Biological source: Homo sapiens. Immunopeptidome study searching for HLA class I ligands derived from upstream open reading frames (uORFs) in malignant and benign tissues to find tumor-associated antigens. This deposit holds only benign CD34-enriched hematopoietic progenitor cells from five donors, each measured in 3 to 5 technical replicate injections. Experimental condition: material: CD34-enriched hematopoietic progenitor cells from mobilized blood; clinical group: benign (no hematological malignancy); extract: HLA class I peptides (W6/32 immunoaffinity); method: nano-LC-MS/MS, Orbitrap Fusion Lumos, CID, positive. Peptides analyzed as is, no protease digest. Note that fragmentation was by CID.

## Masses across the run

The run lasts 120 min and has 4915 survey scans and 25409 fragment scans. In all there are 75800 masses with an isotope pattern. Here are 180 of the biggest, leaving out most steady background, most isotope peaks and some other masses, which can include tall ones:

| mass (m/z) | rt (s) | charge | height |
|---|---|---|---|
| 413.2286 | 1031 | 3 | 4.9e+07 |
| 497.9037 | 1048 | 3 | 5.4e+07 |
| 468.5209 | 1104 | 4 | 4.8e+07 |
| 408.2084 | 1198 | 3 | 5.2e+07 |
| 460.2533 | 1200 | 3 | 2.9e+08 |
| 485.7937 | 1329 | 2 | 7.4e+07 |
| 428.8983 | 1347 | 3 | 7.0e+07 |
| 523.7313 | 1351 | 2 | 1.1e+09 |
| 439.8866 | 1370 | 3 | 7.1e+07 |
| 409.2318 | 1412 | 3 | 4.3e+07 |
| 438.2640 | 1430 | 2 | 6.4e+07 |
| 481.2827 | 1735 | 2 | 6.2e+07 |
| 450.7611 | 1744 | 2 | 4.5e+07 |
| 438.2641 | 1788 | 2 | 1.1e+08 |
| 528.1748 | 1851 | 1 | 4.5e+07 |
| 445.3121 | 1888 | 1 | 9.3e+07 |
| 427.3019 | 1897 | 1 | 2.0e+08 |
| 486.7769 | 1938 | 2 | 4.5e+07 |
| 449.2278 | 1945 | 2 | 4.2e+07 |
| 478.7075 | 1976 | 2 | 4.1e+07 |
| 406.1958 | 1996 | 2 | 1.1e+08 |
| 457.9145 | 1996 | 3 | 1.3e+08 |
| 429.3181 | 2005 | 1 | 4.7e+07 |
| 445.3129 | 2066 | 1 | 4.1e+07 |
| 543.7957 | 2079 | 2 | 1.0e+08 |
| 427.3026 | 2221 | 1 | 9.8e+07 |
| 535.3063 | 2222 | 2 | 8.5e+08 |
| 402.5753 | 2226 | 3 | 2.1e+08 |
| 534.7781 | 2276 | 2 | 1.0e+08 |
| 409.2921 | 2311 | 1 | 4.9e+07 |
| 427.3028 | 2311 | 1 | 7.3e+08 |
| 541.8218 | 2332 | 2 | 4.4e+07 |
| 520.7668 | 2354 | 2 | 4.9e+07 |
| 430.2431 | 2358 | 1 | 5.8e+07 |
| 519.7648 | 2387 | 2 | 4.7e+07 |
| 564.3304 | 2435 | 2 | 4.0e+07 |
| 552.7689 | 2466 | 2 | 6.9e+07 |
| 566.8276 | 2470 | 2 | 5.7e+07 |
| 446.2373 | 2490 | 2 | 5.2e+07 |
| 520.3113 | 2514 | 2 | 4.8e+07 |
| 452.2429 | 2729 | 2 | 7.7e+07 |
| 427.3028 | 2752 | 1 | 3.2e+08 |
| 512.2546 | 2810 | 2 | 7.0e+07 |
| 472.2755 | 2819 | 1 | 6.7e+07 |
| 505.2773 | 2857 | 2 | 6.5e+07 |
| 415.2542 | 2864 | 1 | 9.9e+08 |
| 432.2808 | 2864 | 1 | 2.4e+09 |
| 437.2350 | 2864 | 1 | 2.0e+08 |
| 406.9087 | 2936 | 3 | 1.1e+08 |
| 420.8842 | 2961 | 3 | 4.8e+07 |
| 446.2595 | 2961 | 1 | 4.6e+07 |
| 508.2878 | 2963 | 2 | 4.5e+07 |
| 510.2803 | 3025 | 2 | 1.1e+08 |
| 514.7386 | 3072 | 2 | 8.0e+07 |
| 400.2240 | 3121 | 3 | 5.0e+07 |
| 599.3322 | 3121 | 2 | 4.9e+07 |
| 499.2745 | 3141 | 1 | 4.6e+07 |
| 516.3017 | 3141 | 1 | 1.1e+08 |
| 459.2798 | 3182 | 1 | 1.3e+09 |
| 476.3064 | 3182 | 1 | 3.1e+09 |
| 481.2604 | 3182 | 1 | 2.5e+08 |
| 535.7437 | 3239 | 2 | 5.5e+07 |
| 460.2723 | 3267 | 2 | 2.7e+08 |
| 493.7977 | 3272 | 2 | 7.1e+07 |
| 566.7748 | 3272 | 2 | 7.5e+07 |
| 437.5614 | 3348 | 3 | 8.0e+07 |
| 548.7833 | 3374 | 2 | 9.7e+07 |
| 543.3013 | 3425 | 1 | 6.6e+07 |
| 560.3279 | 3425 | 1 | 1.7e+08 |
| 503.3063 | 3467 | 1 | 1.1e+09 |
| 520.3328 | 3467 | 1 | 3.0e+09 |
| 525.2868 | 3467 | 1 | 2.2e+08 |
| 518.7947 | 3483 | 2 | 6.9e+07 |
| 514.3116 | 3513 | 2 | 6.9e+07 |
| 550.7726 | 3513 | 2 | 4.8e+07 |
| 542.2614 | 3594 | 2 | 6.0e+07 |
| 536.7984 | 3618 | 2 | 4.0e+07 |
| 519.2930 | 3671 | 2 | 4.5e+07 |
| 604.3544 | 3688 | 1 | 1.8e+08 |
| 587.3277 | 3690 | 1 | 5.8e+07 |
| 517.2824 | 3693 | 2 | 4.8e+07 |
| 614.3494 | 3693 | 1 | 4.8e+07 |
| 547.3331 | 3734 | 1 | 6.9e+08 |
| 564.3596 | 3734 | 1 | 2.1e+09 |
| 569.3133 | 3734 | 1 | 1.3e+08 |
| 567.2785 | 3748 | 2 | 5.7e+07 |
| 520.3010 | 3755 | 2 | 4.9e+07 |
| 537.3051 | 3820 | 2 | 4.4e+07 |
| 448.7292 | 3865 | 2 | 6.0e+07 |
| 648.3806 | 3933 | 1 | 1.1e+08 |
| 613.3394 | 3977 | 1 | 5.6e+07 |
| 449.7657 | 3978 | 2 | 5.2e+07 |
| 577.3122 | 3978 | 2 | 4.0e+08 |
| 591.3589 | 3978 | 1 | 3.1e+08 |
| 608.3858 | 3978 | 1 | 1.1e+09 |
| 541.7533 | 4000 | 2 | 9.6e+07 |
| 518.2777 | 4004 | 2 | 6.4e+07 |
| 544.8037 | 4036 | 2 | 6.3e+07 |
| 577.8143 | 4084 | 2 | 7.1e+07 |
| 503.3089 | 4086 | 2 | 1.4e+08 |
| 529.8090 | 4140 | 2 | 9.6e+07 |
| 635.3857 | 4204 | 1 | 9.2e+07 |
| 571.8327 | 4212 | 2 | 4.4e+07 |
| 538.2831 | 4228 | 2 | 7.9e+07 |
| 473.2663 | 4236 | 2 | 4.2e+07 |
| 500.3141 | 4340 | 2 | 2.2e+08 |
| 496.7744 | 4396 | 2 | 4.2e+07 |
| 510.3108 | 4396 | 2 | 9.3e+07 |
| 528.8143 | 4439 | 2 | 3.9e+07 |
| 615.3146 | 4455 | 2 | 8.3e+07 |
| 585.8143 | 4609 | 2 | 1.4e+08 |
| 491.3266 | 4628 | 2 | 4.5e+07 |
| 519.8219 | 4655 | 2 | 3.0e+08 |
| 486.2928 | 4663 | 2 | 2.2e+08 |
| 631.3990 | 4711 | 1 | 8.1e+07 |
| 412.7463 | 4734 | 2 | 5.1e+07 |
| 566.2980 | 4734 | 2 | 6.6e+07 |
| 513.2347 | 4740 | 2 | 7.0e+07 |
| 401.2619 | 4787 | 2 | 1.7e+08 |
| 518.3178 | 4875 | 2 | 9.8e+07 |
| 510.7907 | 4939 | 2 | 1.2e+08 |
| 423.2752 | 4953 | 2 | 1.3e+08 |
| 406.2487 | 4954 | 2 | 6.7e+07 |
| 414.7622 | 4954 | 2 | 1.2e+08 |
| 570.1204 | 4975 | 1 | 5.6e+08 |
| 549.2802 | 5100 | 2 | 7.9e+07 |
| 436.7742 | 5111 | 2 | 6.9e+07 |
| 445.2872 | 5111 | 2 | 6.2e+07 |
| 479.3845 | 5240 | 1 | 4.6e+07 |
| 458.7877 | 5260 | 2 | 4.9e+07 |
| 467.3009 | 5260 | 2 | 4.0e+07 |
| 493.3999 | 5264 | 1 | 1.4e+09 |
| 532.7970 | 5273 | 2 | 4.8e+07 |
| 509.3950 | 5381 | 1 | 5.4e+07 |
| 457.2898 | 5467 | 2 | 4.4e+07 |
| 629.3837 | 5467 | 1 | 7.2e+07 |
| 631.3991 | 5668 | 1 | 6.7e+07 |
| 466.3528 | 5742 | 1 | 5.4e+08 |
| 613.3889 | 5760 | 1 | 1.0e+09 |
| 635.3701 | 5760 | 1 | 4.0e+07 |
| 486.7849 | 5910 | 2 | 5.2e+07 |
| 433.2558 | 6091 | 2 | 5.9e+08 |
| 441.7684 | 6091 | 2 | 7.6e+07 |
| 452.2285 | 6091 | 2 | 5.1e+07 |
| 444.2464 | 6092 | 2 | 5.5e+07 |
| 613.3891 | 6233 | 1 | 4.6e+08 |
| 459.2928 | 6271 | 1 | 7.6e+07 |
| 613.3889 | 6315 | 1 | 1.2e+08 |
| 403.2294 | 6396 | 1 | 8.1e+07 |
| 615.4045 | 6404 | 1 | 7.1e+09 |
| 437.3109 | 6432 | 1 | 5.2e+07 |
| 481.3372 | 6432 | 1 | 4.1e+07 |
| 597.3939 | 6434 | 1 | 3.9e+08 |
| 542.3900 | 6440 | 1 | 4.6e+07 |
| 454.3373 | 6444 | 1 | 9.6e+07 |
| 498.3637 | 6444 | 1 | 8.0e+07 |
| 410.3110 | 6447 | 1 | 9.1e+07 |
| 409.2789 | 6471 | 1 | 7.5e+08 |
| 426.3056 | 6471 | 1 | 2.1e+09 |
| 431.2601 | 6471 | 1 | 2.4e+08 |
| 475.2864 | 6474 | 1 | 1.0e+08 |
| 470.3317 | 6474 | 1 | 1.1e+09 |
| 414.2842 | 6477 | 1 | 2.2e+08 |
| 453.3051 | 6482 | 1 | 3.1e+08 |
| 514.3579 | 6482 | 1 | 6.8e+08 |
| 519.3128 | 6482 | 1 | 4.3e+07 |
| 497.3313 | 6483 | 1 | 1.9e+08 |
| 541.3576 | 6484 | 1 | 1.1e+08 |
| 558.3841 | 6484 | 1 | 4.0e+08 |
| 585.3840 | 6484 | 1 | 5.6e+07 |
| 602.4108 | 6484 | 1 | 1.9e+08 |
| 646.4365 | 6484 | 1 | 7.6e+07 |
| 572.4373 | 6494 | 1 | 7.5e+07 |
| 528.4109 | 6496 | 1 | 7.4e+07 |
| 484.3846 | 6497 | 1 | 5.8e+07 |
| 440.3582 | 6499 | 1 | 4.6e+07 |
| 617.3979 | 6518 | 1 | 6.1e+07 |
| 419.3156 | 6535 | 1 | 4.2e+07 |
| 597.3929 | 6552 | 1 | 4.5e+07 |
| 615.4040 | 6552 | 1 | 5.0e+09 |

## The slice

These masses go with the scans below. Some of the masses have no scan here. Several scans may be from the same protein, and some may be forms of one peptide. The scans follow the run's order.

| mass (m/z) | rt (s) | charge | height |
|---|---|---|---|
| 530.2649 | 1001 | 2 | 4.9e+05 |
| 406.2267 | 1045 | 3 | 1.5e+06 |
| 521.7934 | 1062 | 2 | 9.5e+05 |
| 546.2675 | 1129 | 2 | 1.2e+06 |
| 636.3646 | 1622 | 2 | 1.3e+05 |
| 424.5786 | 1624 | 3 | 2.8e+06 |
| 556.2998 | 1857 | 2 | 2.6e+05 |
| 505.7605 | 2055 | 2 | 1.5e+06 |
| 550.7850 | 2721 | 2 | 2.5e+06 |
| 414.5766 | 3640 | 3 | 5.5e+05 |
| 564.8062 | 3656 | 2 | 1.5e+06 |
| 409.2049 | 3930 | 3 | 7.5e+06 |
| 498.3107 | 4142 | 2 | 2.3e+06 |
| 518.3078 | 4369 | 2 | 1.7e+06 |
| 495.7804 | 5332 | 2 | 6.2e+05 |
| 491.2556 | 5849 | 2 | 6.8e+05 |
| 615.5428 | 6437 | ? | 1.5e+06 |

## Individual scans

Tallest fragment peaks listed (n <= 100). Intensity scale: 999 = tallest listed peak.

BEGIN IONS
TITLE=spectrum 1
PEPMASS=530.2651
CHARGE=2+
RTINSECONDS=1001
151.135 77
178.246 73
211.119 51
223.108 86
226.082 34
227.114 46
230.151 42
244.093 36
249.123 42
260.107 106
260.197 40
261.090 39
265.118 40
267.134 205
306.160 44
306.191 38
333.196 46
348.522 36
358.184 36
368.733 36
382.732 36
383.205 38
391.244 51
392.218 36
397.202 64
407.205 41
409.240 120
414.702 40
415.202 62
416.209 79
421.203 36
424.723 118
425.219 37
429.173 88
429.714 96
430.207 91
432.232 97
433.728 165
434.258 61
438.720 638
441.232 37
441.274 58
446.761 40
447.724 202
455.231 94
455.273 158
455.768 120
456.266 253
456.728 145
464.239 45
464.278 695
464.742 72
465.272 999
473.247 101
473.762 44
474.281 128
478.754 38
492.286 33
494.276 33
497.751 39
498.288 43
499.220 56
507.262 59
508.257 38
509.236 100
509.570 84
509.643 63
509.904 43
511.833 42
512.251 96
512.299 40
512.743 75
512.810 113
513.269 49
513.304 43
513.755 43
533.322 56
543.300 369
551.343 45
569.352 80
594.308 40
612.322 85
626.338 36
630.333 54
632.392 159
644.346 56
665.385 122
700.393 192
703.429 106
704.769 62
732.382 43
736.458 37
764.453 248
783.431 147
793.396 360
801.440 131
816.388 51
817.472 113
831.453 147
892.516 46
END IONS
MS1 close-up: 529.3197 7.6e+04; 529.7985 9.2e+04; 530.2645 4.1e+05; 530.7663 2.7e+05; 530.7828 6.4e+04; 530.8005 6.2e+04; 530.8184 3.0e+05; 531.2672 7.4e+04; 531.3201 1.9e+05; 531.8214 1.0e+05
Best hit: SRNGKSYTF
Probability: 99%
Labelled peaks: 227.11 b2-NH3+, 249.12 y2-H2O+, 267.13 y2+, 358.18 b3+, 397.20 b7++, 415.20 b4+, 438.72 b8-H2O++, 447.72 b8++, 456.27 internal RNGK, 499.22 y4-H2O+, 543.30 b5+, 612.32 b6-H2O+, 630.33 b6+, 793.40 b7+, 816.39 y7+

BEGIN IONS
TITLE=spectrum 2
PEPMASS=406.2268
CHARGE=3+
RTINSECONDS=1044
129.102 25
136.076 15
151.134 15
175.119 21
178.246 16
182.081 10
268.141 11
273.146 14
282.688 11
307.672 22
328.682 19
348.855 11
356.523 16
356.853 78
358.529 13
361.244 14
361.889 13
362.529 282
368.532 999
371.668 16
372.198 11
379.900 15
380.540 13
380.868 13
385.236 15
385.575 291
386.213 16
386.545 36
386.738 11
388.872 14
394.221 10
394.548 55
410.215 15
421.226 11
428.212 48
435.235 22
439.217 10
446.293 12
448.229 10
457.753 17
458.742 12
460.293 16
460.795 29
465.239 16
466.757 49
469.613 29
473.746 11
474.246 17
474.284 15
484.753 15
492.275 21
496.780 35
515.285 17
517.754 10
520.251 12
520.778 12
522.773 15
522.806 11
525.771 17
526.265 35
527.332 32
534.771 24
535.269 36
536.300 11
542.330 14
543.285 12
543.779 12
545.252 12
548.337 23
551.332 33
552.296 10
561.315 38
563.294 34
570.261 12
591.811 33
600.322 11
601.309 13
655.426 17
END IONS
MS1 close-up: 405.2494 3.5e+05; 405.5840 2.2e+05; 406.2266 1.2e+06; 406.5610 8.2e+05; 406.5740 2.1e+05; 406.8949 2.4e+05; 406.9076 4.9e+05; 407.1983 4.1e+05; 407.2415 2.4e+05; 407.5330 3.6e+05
Best hit: QRSQRSWRL
Probability: 90%
Labelled peaks: 268.14 b2-NH3+, 328.68 b5++, 372.20 b3+, 457.75 y7-H2O++, 465.24 b7++, 466.76 y7++, 474.28 y3+, 534.77 b8-NH3++, 536.30 y8-NH3++, 543.29 b8++, 561.32 y4+

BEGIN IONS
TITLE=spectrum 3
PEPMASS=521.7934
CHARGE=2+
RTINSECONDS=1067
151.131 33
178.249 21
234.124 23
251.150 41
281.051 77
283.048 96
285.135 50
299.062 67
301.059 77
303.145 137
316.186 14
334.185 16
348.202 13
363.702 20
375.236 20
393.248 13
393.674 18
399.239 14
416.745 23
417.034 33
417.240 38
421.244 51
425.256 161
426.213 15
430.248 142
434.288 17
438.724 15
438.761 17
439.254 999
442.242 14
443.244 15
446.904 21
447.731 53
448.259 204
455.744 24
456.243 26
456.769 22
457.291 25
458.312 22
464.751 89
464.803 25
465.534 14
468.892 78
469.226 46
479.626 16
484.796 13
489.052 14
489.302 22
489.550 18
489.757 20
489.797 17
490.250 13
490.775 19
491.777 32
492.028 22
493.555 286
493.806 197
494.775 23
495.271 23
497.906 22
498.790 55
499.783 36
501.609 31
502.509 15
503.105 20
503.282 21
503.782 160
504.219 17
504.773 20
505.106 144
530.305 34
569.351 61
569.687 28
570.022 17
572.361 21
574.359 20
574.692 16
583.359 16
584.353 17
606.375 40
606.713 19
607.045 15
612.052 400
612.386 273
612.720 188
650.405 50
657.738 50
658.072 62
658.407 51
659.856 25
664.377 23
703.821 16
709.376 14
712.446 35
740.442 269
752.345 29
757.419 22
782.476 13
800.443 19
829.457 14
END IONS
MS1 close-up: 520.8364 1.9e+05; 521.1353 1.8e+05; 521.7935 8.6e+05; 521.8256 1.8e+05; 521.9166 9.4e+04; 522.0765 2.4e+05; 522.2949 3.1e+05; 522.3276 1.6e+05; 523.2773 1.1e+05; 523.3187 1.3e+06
Best hit: GRKSTPLHF
Probability: 99%
Labelled peaks: 285.14 y2-H2O+, 303.15 y2+, 348.20 internal PLH, 430.25 b8-H2O++, 439.25 b8++, 495.27 y4-H2O+, 530.31 b5+, 712.45 a7+, 740.44 b7+, 829.46 y7+

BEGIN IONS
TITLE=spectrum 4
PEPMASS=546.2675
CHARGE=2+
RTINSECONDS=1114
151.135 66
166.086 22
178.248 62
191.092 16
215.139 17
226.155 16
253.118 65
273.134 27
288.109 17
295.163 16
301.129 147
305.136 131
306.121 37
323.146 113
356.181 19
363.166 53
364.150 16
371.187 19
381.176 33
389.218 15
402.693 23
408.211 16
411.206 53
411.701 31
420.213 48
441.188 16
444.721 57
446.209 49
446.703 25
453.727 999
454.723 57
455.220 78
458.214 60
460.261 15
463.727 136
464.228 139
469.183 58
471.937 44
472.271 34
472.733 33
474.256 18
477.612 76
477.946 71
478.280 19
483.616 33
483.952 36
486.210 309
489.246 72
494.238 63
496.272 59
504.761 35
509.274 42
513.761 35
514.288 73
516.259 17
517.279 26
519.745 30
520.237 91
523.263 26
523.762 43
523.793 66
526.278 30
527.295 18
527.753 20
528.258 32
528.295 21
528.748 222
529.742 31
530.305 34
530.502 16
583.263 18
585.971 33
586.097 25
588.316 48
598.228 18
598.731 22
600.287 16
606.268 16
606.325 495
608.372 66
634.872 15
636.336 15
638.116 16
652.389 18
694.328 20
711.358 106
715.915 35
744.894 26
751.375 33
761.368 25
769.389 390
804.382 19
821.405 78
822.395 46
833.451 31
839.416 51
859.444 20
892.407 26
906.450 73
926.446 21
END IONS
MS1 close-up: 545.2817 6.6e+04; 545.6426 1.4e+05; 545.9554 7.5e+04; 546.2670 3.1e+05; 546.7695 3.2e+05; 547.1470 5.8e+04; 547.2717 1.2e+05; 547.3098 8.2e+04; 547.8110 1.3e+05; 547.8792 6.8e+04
Best hit: NAHYPKQSF
Probability: 99%
Labelled peaks: 166.09 y1+, 226.16 internal PK, 253.12 y2+, 273.13 internal HY-CO, 301.13 internal HY, 305.14 b3-H2O+, 306.12 b3-NH3+, 323.15 b3+, 356.18 b6++, 363.17 y3-H2O+, 364.15 y3-NH3+, 381.18 y3+, 389.22 internal YPK, 411.21 b7-H2O++, 411.70 b7-NH3++, 420.21 b7++, 444.72 y7-H2O++, 453.73 y7++, 454.72 b8-H2O++, 458.21 a4+, 463.73 b8++, 464.23 b8++ isotope, 469.18 b4-NH3+, 486.21 b4+, 489.25 y8++, 509.27 y4+, 517.28 internal YPKQ, 526.28 internal HYPK, 583.26 b5+, 588.32 y5-H2O+, 606.33 y5+, 694.33 b6-NH3+, 711.36 b6+, 751.38 y6-H2O+, 769.39 y6+, 821.41 b7-H2O+, 822.40 b7-NH3+, 839.42 b7+, 906.45 y7+, 926.45 b8+

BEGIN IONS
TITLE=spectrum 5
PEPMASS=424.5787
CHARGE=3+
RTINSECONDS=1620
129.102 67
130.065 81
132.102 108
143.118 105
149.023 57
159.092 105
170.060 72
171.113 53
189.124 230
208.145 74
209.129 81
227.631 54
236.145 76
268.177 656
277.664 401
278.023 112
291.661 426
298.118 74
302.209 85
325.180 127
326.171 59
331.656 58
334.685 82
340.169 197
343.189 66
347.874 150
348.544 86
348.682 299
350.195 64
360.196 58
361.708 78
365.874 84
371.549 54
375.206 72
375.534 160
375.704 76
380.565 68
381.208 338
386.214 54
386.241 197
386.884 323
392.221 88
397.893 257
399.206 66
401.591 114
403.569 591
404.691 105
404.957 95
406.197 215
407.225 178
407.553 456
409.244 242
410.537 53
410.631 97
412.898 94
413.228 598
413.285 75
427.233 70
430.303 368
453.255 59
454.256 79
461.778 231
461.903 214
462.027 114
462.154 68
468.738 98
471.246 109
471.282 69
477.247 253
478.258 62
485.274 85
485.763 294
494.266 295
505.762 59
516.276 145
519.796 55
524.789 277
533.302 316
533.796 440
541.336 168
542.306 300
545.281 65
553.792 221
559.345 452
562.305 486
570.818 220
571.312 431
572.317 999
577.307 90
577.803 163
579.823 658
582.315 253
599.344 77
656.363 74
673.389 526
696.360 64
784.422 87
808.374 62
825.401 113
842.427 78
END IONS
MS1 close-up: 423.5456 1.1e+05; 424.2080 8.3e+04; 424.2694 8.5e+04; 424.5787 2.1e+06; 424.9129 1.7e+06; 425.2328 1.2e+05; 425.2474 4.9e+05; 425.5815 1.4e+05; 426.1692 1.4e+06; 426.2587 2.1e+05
Best hit: KRWQNEKLGL
Probability: 99%
Labelled peaks: 132.10 y1+, 159.09 immonium W, 171.11 y2-H2O+, 189.12 y2+, 227.63 b3-NH3++, 236.15 b3++, 268.18 b2-NH3+, 291.66 b4-NH3++, 302.21 y3+, 343.19 internal RW, 348.68 b5-NH3++, 392.22 y7-H2O++, 430.30 y4+, 454.26 b3-NH3+, 471.25 internal RWQ, 471.28 b3+, 477.25 b7-NH3++, 485.27 internal NEKL, 485.76 b7++, 494.27 y8++, 533.30 b8-H2O++, 533.80 b8-NH3++, 541.34 y5-H2O+, 542.31 b8++, 559.35 y5+, 562.31 b9-NH3++, 570.82 b9++, 572.32 y9++, 582.32 b4-NH3+, 599.34 b4+, 656.36 y6-NH3+, 673.39 y6+, 696.36 b5-NH3+, 784.42 y7-NH3+, 825.40 b6-NH3+, 842.43 b6+

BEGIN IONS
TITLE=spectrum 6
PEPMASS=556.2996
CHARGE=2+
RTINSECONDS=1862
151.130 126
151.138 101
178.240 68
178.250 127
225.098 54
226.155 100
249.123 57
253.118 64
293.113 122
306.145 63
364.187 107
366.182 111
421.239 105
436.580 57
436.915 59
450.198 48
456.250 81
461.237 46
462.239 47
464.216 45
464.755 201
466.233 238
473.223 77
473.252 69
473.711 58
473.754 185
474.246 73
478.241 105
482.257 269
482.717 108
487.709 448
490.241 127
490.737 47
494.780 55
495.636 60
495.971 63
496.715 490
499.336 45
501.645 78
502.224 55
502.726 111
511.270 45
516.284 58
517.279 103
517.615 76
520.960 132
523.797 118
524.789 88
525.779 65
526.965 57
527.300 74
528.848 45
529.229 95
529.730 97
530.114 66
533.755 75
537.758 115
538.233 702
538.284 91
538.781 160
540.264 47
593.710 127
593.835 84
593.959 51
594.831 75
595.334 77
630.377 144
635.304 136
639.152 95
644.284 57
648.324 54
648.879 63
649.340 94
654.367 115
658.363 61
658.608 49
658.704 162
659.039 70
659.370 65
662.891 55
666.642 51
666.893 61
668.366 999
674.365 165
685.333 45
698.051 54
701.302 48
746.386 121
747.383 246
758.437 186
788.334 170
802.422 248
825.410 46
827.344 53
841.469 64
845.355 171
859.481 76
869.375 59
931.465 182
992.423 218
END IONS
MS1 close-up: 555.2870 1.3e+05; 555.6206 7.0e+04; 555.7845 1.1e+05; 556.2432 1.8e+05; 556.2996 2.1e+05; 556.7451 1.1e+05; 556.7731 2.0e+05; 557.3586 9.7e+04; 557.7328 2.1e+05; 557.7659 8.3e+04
Best hit: KRTLMQTSF
Probability: 90%
Labelled peaks: 253.12 y2+, 421.24 b7-H2O++, 464.22 y4-H2O+, 464.76 b8-H2O++, 499.34 b4+, 630.38 b5+, 758.44 b6+, 841.47 b7-H2O+, 859.48 b7+
Apparently also in the isolation window: GRTYPVQEY [z=2] - 478.24 b4+, 635.30 y5+, 674.37 b6+, 802.42 b7+, 931.47 b8+

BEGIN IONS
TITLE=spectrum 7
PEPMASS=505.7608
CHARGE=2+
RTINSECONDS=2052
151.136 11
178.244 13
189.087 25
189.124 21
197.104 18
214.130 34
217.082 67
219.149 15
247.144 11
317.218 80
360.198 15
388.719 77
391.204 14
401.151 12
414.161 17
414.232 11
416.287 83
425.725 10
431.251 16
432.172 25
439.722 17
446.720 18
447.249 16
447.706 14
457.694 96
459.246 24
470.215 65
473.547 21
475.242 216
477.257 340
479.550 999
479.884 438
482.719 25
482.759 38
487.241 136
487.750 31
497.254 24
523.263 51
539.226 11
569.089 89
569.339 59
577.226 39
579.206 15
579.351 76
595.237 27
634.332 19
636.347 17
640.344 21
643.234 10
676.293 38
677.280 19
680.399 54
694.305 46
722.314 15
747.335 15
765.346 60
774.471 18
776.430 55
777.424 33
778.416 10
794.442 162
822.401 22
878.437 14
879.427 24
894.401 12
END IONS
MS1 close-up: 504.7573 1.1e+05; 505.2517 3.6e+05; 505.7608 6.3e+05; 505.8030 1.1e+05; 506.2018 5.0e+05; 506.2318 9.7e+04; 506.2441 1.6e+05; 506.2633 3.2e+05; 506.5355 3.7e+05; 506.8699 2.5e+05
Best hit: SENTYVKGL
Probability: 99%
Labelled peaks: 189.09 a2+, 189.12 y2+, 217.08 b2+, 317.22 y3+, 388.72 y7-H2O++, 414.16 b4-H2O+, 416.29 y4+, 432.17 b4+, 497.25 precursor-NH3++, 577.23 b5-H2O+, 579.35 y5+, 595.24 b5+, 676.29 b6-H2O+, 677.28 b6-NH3+, 680.40 y6+, 694.31 b6+, 776.43 y7-H2O+, 794.44 y7+, 822.40 b7+, 879.43 b8+

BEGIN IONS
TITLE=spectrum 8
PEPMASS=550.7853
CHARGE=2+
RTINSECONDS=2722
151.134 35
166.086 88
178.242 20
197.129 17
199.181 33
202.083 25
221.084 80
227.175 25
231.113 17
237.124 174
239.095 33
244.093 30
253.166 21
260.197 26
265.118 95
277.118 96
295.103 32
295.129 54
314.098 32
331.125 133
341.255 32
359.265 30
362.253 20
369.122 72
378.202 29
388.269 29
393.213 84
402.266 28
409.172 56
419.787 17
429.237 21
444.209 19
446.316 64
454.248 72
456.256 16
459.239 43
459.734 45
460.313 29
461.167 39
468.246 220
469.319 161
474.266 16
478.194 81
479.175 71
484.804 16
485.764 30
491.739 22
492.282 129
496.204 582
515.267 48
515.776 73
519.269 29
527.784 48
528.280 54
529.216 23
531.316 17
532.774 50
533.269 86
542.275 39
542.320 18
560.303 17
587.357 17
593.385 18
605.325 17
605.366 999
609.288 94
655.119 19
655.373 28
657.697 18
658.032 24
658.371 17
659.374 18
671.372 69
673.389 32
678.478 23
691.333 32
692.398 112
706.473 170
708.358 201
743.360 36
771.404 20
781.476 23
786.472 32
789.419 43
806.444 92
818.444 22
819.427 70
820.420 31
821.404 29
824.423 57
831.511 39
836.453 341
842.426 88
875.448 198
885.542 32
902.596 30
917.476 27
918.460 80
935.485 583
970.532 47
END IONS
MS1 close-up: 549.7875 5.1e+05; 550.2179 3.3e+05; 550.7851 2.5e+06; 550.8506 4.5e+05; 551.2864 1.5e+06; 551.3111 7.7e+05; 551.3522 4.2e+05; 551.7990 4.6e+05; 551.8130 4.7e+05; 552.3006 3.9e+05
Best hit: TYKVISNEF
Probability: 99%
Labelled peaks: 166.09 y1+, 202.08 internal SN, 237.12 a2+, 244.09 internal NE, 265.12 b2+, 277.12 y2-H2O+, 295.13 y2+, 331.13 internal SNE, 341.26 internal KVI, 393.21 b3+, 409.17 y3+, 444.21 internal ISNE, 459.24 b8-H2O++, 459.73 b8-NH3++, 468.25 b8++, 478.19 y4-H2O+, 479.18 y4-NH3+, 492.28 b4+, 496.20 y4+, 542.28 precursor-NH3++, 587.36 b5-H2O+, 605.37 b5+, 609.29 y5+, 691.33 y6-NH3+, 692.40 b6+, 708.36 y6+, 789.42 b7-NH3+, 806.44 b7+, 818.44 y7-H2O+, 819.43 y7-NH3+, 836.45 y7+, 917.48 b8-H2O+, 918.46 b8-NH3+, 935.49 b8+
Apparently also in the isolation window: SEVILENGKL [z=2] - 260.20 y2+, 429.24 b4+, 542.32 b5+, 560.30 y5+, 673.39 y6+, 786.47 y7+, 842.43 b8+, 885.54 y8+

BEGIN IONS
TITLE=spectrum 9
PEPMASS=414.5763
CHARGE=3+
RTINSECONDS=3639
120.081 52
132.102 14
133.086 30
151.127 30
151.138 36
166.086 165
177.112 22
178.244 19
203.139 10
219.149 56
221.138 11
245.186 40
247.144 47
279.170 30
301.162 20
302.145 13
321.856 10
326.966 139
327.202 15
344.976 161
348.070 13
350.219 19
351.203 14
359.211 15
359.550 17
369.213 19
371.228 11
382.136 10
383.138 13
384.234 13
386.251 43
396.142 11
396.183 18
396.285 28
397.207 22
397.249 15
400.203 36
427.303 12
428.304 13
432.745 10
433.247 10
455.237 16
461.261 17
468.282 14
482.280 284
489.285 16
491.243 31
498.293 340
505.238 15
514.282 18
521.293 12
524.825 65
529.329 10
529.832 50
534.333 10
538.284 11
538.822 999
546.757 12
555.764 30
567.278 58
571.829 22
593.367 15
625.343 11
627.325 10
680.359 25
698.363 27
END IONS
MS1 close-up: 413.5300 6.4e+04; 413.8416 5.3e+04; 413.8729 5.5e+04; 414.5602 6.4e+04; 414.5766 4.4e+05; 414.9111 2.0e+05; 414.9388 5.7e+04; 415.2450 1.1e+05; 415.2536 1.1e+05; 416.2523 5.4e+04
Best hit: VFPRLHNVLF
Probability: 95%
Labelled peaks: 120.08 immonium F, 166.09 y1+, 219.15 a2+, 247.14 b2+, 279.17 y2+, 327.20 internal NVL, 432.75 b7++, 433.25 b7++ isotope, 482.28 b8++, 498.29 y8++, 521.29 internal RLHN, 538.82 b9++, 571.83 y9++

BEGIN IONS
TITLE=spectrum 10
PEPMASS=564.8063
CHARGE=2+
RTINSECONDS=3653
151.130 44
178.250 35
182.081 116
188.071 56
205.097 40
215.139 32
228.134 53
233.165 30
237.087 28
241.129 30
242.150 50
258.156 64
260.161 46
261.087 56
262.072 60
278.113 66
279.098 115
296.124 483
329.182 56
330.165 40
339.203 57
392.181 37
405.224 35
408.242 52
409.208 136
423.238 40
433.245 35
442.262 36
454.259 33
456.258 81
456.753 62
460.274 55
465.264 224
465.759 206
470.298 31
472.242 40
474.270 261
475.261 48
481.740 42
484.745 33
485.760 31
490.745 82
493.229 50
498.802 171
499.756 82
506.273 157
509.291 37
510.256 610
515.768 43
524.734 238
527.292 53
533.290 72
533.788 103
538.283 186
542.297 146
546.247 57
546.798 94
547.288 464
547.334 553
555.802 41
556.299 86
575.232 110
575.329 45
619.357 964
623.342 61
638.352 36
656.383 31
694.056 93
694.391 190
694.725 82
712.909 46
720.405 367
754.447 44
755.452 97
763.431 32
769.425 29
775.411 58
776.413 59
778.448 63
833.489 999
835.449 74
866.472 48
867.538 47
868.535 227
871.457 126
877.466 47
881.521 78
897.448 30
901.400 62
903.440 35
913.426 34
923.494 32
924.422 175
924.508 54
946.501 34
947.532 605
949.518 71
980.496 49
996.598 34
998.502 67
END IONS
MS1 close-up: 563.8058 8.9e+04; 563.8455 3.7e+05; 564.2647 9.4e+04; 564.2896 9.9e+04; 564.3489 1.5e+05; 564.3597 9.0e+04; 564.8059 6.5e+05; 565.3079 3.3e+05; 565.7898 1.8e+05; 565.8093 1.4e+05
Best hit: TRFTITLNY
Probability: 99%
Labelled peaks: 182.08 y1+, 215.14 internal TI, 228.13 internal LN, 241.13 b2-NH3+, 258.16 b2+, 278.11 y2-H2O+, 279.10 y2-NH3+, 296.12 y2+, 329.18 internal TLN, 392.18 y3-NH3+, 405.22 b3+, 408.24 b7-H2O++, 409.21 y3+, 465.26 b8-H2O++, 465.76 b8-NH3++, 474.27 b8++, 493.23 y4-NH3+, 506.27 b4+, 510.26 y4+, 555.80 precursor-H2O++, 556.30 precursor-NH3++, 619.36 b5+, 623.34 y5+, 720.41 b6+, 833.49 b7+, 871.46 y7+, 947.53 b8+

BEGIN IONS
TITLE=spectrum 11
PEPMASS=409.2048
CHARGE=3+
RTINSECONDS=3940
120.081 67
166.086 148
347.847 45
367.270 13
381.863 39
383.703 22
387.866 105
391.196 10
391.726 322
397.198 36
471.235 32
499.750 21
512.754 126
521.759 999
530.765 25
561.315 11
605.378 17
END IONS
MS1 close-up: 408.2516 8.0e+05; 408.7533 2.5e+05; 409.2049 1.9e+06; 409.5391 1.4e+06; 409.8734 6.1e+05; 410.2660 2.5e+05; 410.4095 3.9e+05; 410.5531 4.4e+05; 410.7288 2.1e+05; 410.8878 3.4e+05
Best hit: EEFRIHFTF
Probability: 60%
Other possibilities: something unlisted, probability 40%
Labelled peaks: 120.08 immonium F, 166.09 y1+, 471.24 b7-H2O++, 521.76 b8-H2O++, 530.77 b8++

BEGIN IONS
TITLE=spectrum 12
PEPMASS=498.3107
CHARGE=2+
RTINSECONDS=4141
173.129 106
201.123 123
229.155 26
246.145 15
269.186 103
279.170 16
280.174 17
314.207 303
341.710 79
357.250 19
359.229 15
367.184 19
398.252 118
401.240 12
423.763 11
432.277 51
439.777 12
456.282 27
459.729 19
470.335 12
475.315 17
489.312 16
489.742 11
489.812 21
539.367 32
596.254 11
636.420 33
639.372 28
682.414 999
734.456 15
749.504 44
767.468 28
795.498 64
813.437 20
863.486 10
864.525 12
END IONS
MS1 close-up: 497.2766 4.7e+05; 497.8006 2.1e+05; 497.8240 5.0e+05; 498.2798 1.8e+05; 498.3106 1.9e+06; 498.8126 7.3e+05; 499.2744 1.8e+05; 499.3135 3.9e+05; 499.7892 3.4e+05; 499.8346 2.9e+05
Best hit: SLIPDIKPL
Probability: 99%
Labelled peaks: 173.13 a2+, 201.12 b2+, 229.16 y2+, 314.21 b3+, 341.71 y6++, 357.25 y3+, 398.25 y7++, 470.34 y4+, 639.37 b6+, 682.41 y6+, 767.47 b7+, 795.50 y7+, 864.53 b8+

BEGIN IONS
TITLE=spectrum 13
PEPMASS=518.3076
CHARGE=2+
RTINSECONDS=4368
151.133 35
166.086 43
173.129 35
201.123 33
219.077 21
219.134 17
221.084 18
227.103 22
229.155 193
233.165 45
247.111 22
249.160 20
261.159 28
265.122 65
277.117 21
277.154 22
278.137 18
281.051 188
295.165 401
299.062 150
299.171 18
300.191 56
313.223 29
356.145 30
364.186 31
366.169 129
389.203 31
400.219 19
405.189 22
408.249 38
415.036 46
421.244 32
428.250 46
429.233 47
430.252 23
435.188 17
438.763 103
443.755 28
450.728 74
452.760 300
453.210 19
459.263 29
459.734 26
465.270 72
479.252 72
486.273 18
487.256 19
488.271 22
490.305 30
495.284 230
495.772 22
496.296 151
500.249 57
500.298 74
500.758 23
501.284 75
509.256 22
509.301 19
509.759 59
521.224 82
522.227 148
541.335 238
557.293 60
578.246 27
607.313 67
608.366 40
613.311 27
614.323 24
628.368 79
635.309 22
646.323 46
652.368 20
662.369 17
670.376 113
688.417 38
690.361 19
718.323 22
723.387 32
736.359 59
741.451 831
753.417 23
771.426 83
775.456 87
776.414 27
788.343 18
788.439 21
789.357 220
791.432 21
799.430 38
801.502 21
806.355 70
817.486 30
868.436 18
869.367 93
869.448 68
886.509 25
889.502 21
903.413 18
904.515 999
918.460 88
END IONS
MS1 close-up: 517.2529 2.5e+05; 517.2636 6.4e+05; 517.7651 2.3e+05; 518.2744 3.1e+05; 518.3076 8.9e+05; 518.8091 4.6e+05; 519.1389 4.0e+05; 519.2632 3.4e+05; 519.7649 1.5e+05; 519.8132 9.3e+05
Best hit: KALDLSLYL
Probability: 99%
Labelled peaks: 173.13 internal LS-CO, 201.12 internal LS, 277.15 y2-H2O+, 295.17 y2+, 313.22 b3+, 364.19 internal SLY, 408.25 y3+, 428.25 b4+, 429.23 internal LDLS, 443.76 b8-H2O++, 452.76 b8++, 495.28 y4+, 509.30 precursor-H2O++, 541.34 b5+, 608.37 y5+, 628.37 b6+, 723.39 y6+, 741.45 b7+, 886.51 b8-H2O+, 889.50 y8-H2O+, 904.52 b8+
Apparently also in the isolation window: NAITLPEEF [z=2] - 166.09 y1+, 299.17 b3+, 400.22 b4+, 521.22 y4+, 868.44 b8+

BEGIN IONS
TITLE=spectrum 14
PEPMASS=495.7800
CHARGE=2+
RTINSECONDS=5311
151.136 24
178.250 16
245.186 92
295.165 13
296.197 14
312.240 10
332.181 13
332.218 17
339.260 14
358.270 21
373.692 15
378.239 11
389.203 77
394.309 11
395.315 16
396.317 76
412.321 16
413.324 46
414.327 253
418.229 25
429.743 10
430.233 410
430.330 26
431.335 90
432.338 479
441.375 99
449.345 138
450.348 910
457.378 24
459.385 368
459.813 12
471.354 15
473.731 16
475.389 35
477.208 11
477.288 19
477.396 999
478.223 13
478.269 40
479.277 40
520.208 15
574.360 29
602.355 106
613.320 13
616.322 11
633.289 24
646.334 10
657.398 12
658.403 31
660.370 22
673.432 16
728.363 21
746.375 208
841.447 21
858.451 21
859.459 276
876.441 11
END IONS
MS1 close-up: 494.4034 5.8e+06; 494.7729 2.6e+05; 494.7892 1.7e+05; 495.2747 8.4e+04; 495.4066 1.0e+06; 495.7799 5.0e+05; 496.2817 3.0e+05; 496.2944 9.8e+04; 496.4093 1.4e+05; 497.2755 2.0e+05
Best hit: SLTDLCIII
Probability: 85%
Other possibilities: something unlisted, probability 15%
Labelled peaks: 245.19 y2+, 358.27 y3+, 574.36 y5+, 633.29 b6+, 728.36 b7-H2O+, 746.38 b7+, 841.45 b8-H2O+, 859.46 b8+

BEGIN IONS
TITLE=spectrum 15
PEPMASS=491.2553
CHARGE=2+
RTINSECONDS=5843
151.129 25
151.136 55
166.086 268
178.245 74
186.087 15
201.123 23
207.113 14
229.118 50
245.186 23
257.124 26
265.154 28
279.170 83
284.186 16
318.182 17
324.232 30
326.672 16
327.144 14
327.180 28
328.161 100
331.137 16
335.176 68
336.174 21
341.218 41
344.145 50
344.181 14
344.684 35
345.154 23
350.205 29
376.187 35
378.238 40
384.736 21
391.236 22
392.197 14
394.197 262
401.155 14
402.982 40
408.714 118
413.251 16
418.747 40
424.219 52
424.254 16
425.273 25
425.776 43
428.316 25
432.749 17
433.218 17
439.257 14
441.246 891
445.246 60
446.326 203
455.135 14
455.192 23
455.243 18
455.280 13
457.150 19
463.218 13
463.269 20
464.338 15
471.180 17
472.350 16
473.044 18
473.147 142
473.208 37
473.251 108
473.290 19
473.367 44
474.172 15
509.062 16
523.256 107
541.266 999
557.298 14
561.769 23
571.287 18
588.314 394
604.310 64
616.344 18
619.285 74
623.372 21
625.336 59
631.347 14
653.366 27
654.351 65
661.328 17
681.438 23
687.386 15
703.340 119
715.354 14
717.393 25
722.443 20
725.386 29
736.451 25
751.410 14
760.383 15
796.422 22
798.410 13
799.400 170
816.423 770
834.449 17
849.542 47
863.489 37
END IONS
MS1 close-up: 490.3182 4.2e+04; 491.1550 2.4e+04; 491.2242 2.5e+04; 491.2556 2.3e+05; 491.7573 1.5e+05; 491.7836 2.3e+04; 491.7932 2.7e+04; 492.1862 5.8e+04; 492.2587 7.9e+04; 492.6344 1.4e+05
Best hit: NAAAIFDLF
Probability: 99%
Labelled peaks: 166.09 y1+, 186.09 b2+, 201.12 internal DL-CO, 229.12 internal DL, 257.12 b3+, 279.17 y2+, 328.16 b4+, 376.19 y3-H2O+, 394.20 y3+, 413.25 a5+, 424.22 b5-NH3+, 441.25 b5+, 523.26 y4-H2O+, 541.27 y4+, 571.29 b6-NH3+, 588.31 b6+, 654.35 y5+, 703.34 b7+, 725.39 y6+, 796.42 y7+, 798.41 b8-H2O+, 799.40 b8-NH3+, 816.42 b8+

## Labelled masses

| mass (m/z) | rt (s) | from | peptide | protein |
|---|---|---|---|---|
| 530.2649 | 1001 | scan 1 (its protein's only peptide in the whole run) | SRNGKSYTF | BCR (rests on one peptide) |
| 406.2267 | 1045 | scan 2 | QRSQRSWRL | ITGAM |
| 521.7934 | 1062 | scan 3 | GRKSTPLHF | TNKS2 |
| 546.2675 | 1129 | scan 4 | NAHYPKQSF | LASP1 |
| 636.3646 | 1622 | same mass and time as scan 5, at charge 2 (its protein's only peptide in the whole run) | KRWQNEKLGL | CD79A (rests on one peptide) |
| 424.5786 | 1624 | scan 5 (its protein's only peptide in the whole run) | KRWQNEKLGL | CD79A (rests on one peptide) |
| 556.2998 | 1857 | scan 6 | KRTLMQTSF | URB2 |
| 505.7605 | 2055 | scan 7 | SENTYVKGL | ITGAM |
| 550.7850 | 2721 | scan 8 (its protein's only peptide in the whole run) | TYKVISNEF | UBE3A (rests on one peptide) |
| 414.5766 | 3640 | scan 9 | VFPRLHNVLF | URB2 |
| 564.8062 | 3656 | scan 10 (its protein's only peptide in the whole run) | TRFTITLNY | FBXO7 (rests on one peptide) |
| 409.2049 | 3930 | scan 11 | EEFRIHFTF (uncertain) | ITGAM, if the peptide is right |
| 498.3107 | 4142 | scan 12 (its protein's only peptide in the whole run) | SLIPDIKPL | ACIN1 (rests on one peptide) |
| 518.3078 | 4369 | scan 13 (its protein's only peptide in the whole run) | KALDLSLYL | ERAP1 (rests on one peptide) |
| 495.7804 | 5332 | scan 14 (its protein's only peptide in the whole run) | SLTDLCIII | LRRC38 (rests on one peptide) |
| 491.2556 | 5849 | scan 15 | NAAAIFDLF | ANKFY1 |
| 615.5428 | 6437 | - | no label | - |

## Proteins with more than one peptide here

- Scans 2 and 7: 2 peptides of Integrin alpha-M (ITGAM, P11215). These scans cover residues 114-122 and 837-845 of its 1152 residues. Scan 11 may belong here too.
- Scans 6 and 9: 2 peptides of Unhealthy ribosome biogenesis protein 2 homolog (URB2, Q14146). These scans cover residues 683-691 and 1366-1375 of its 1524 residues.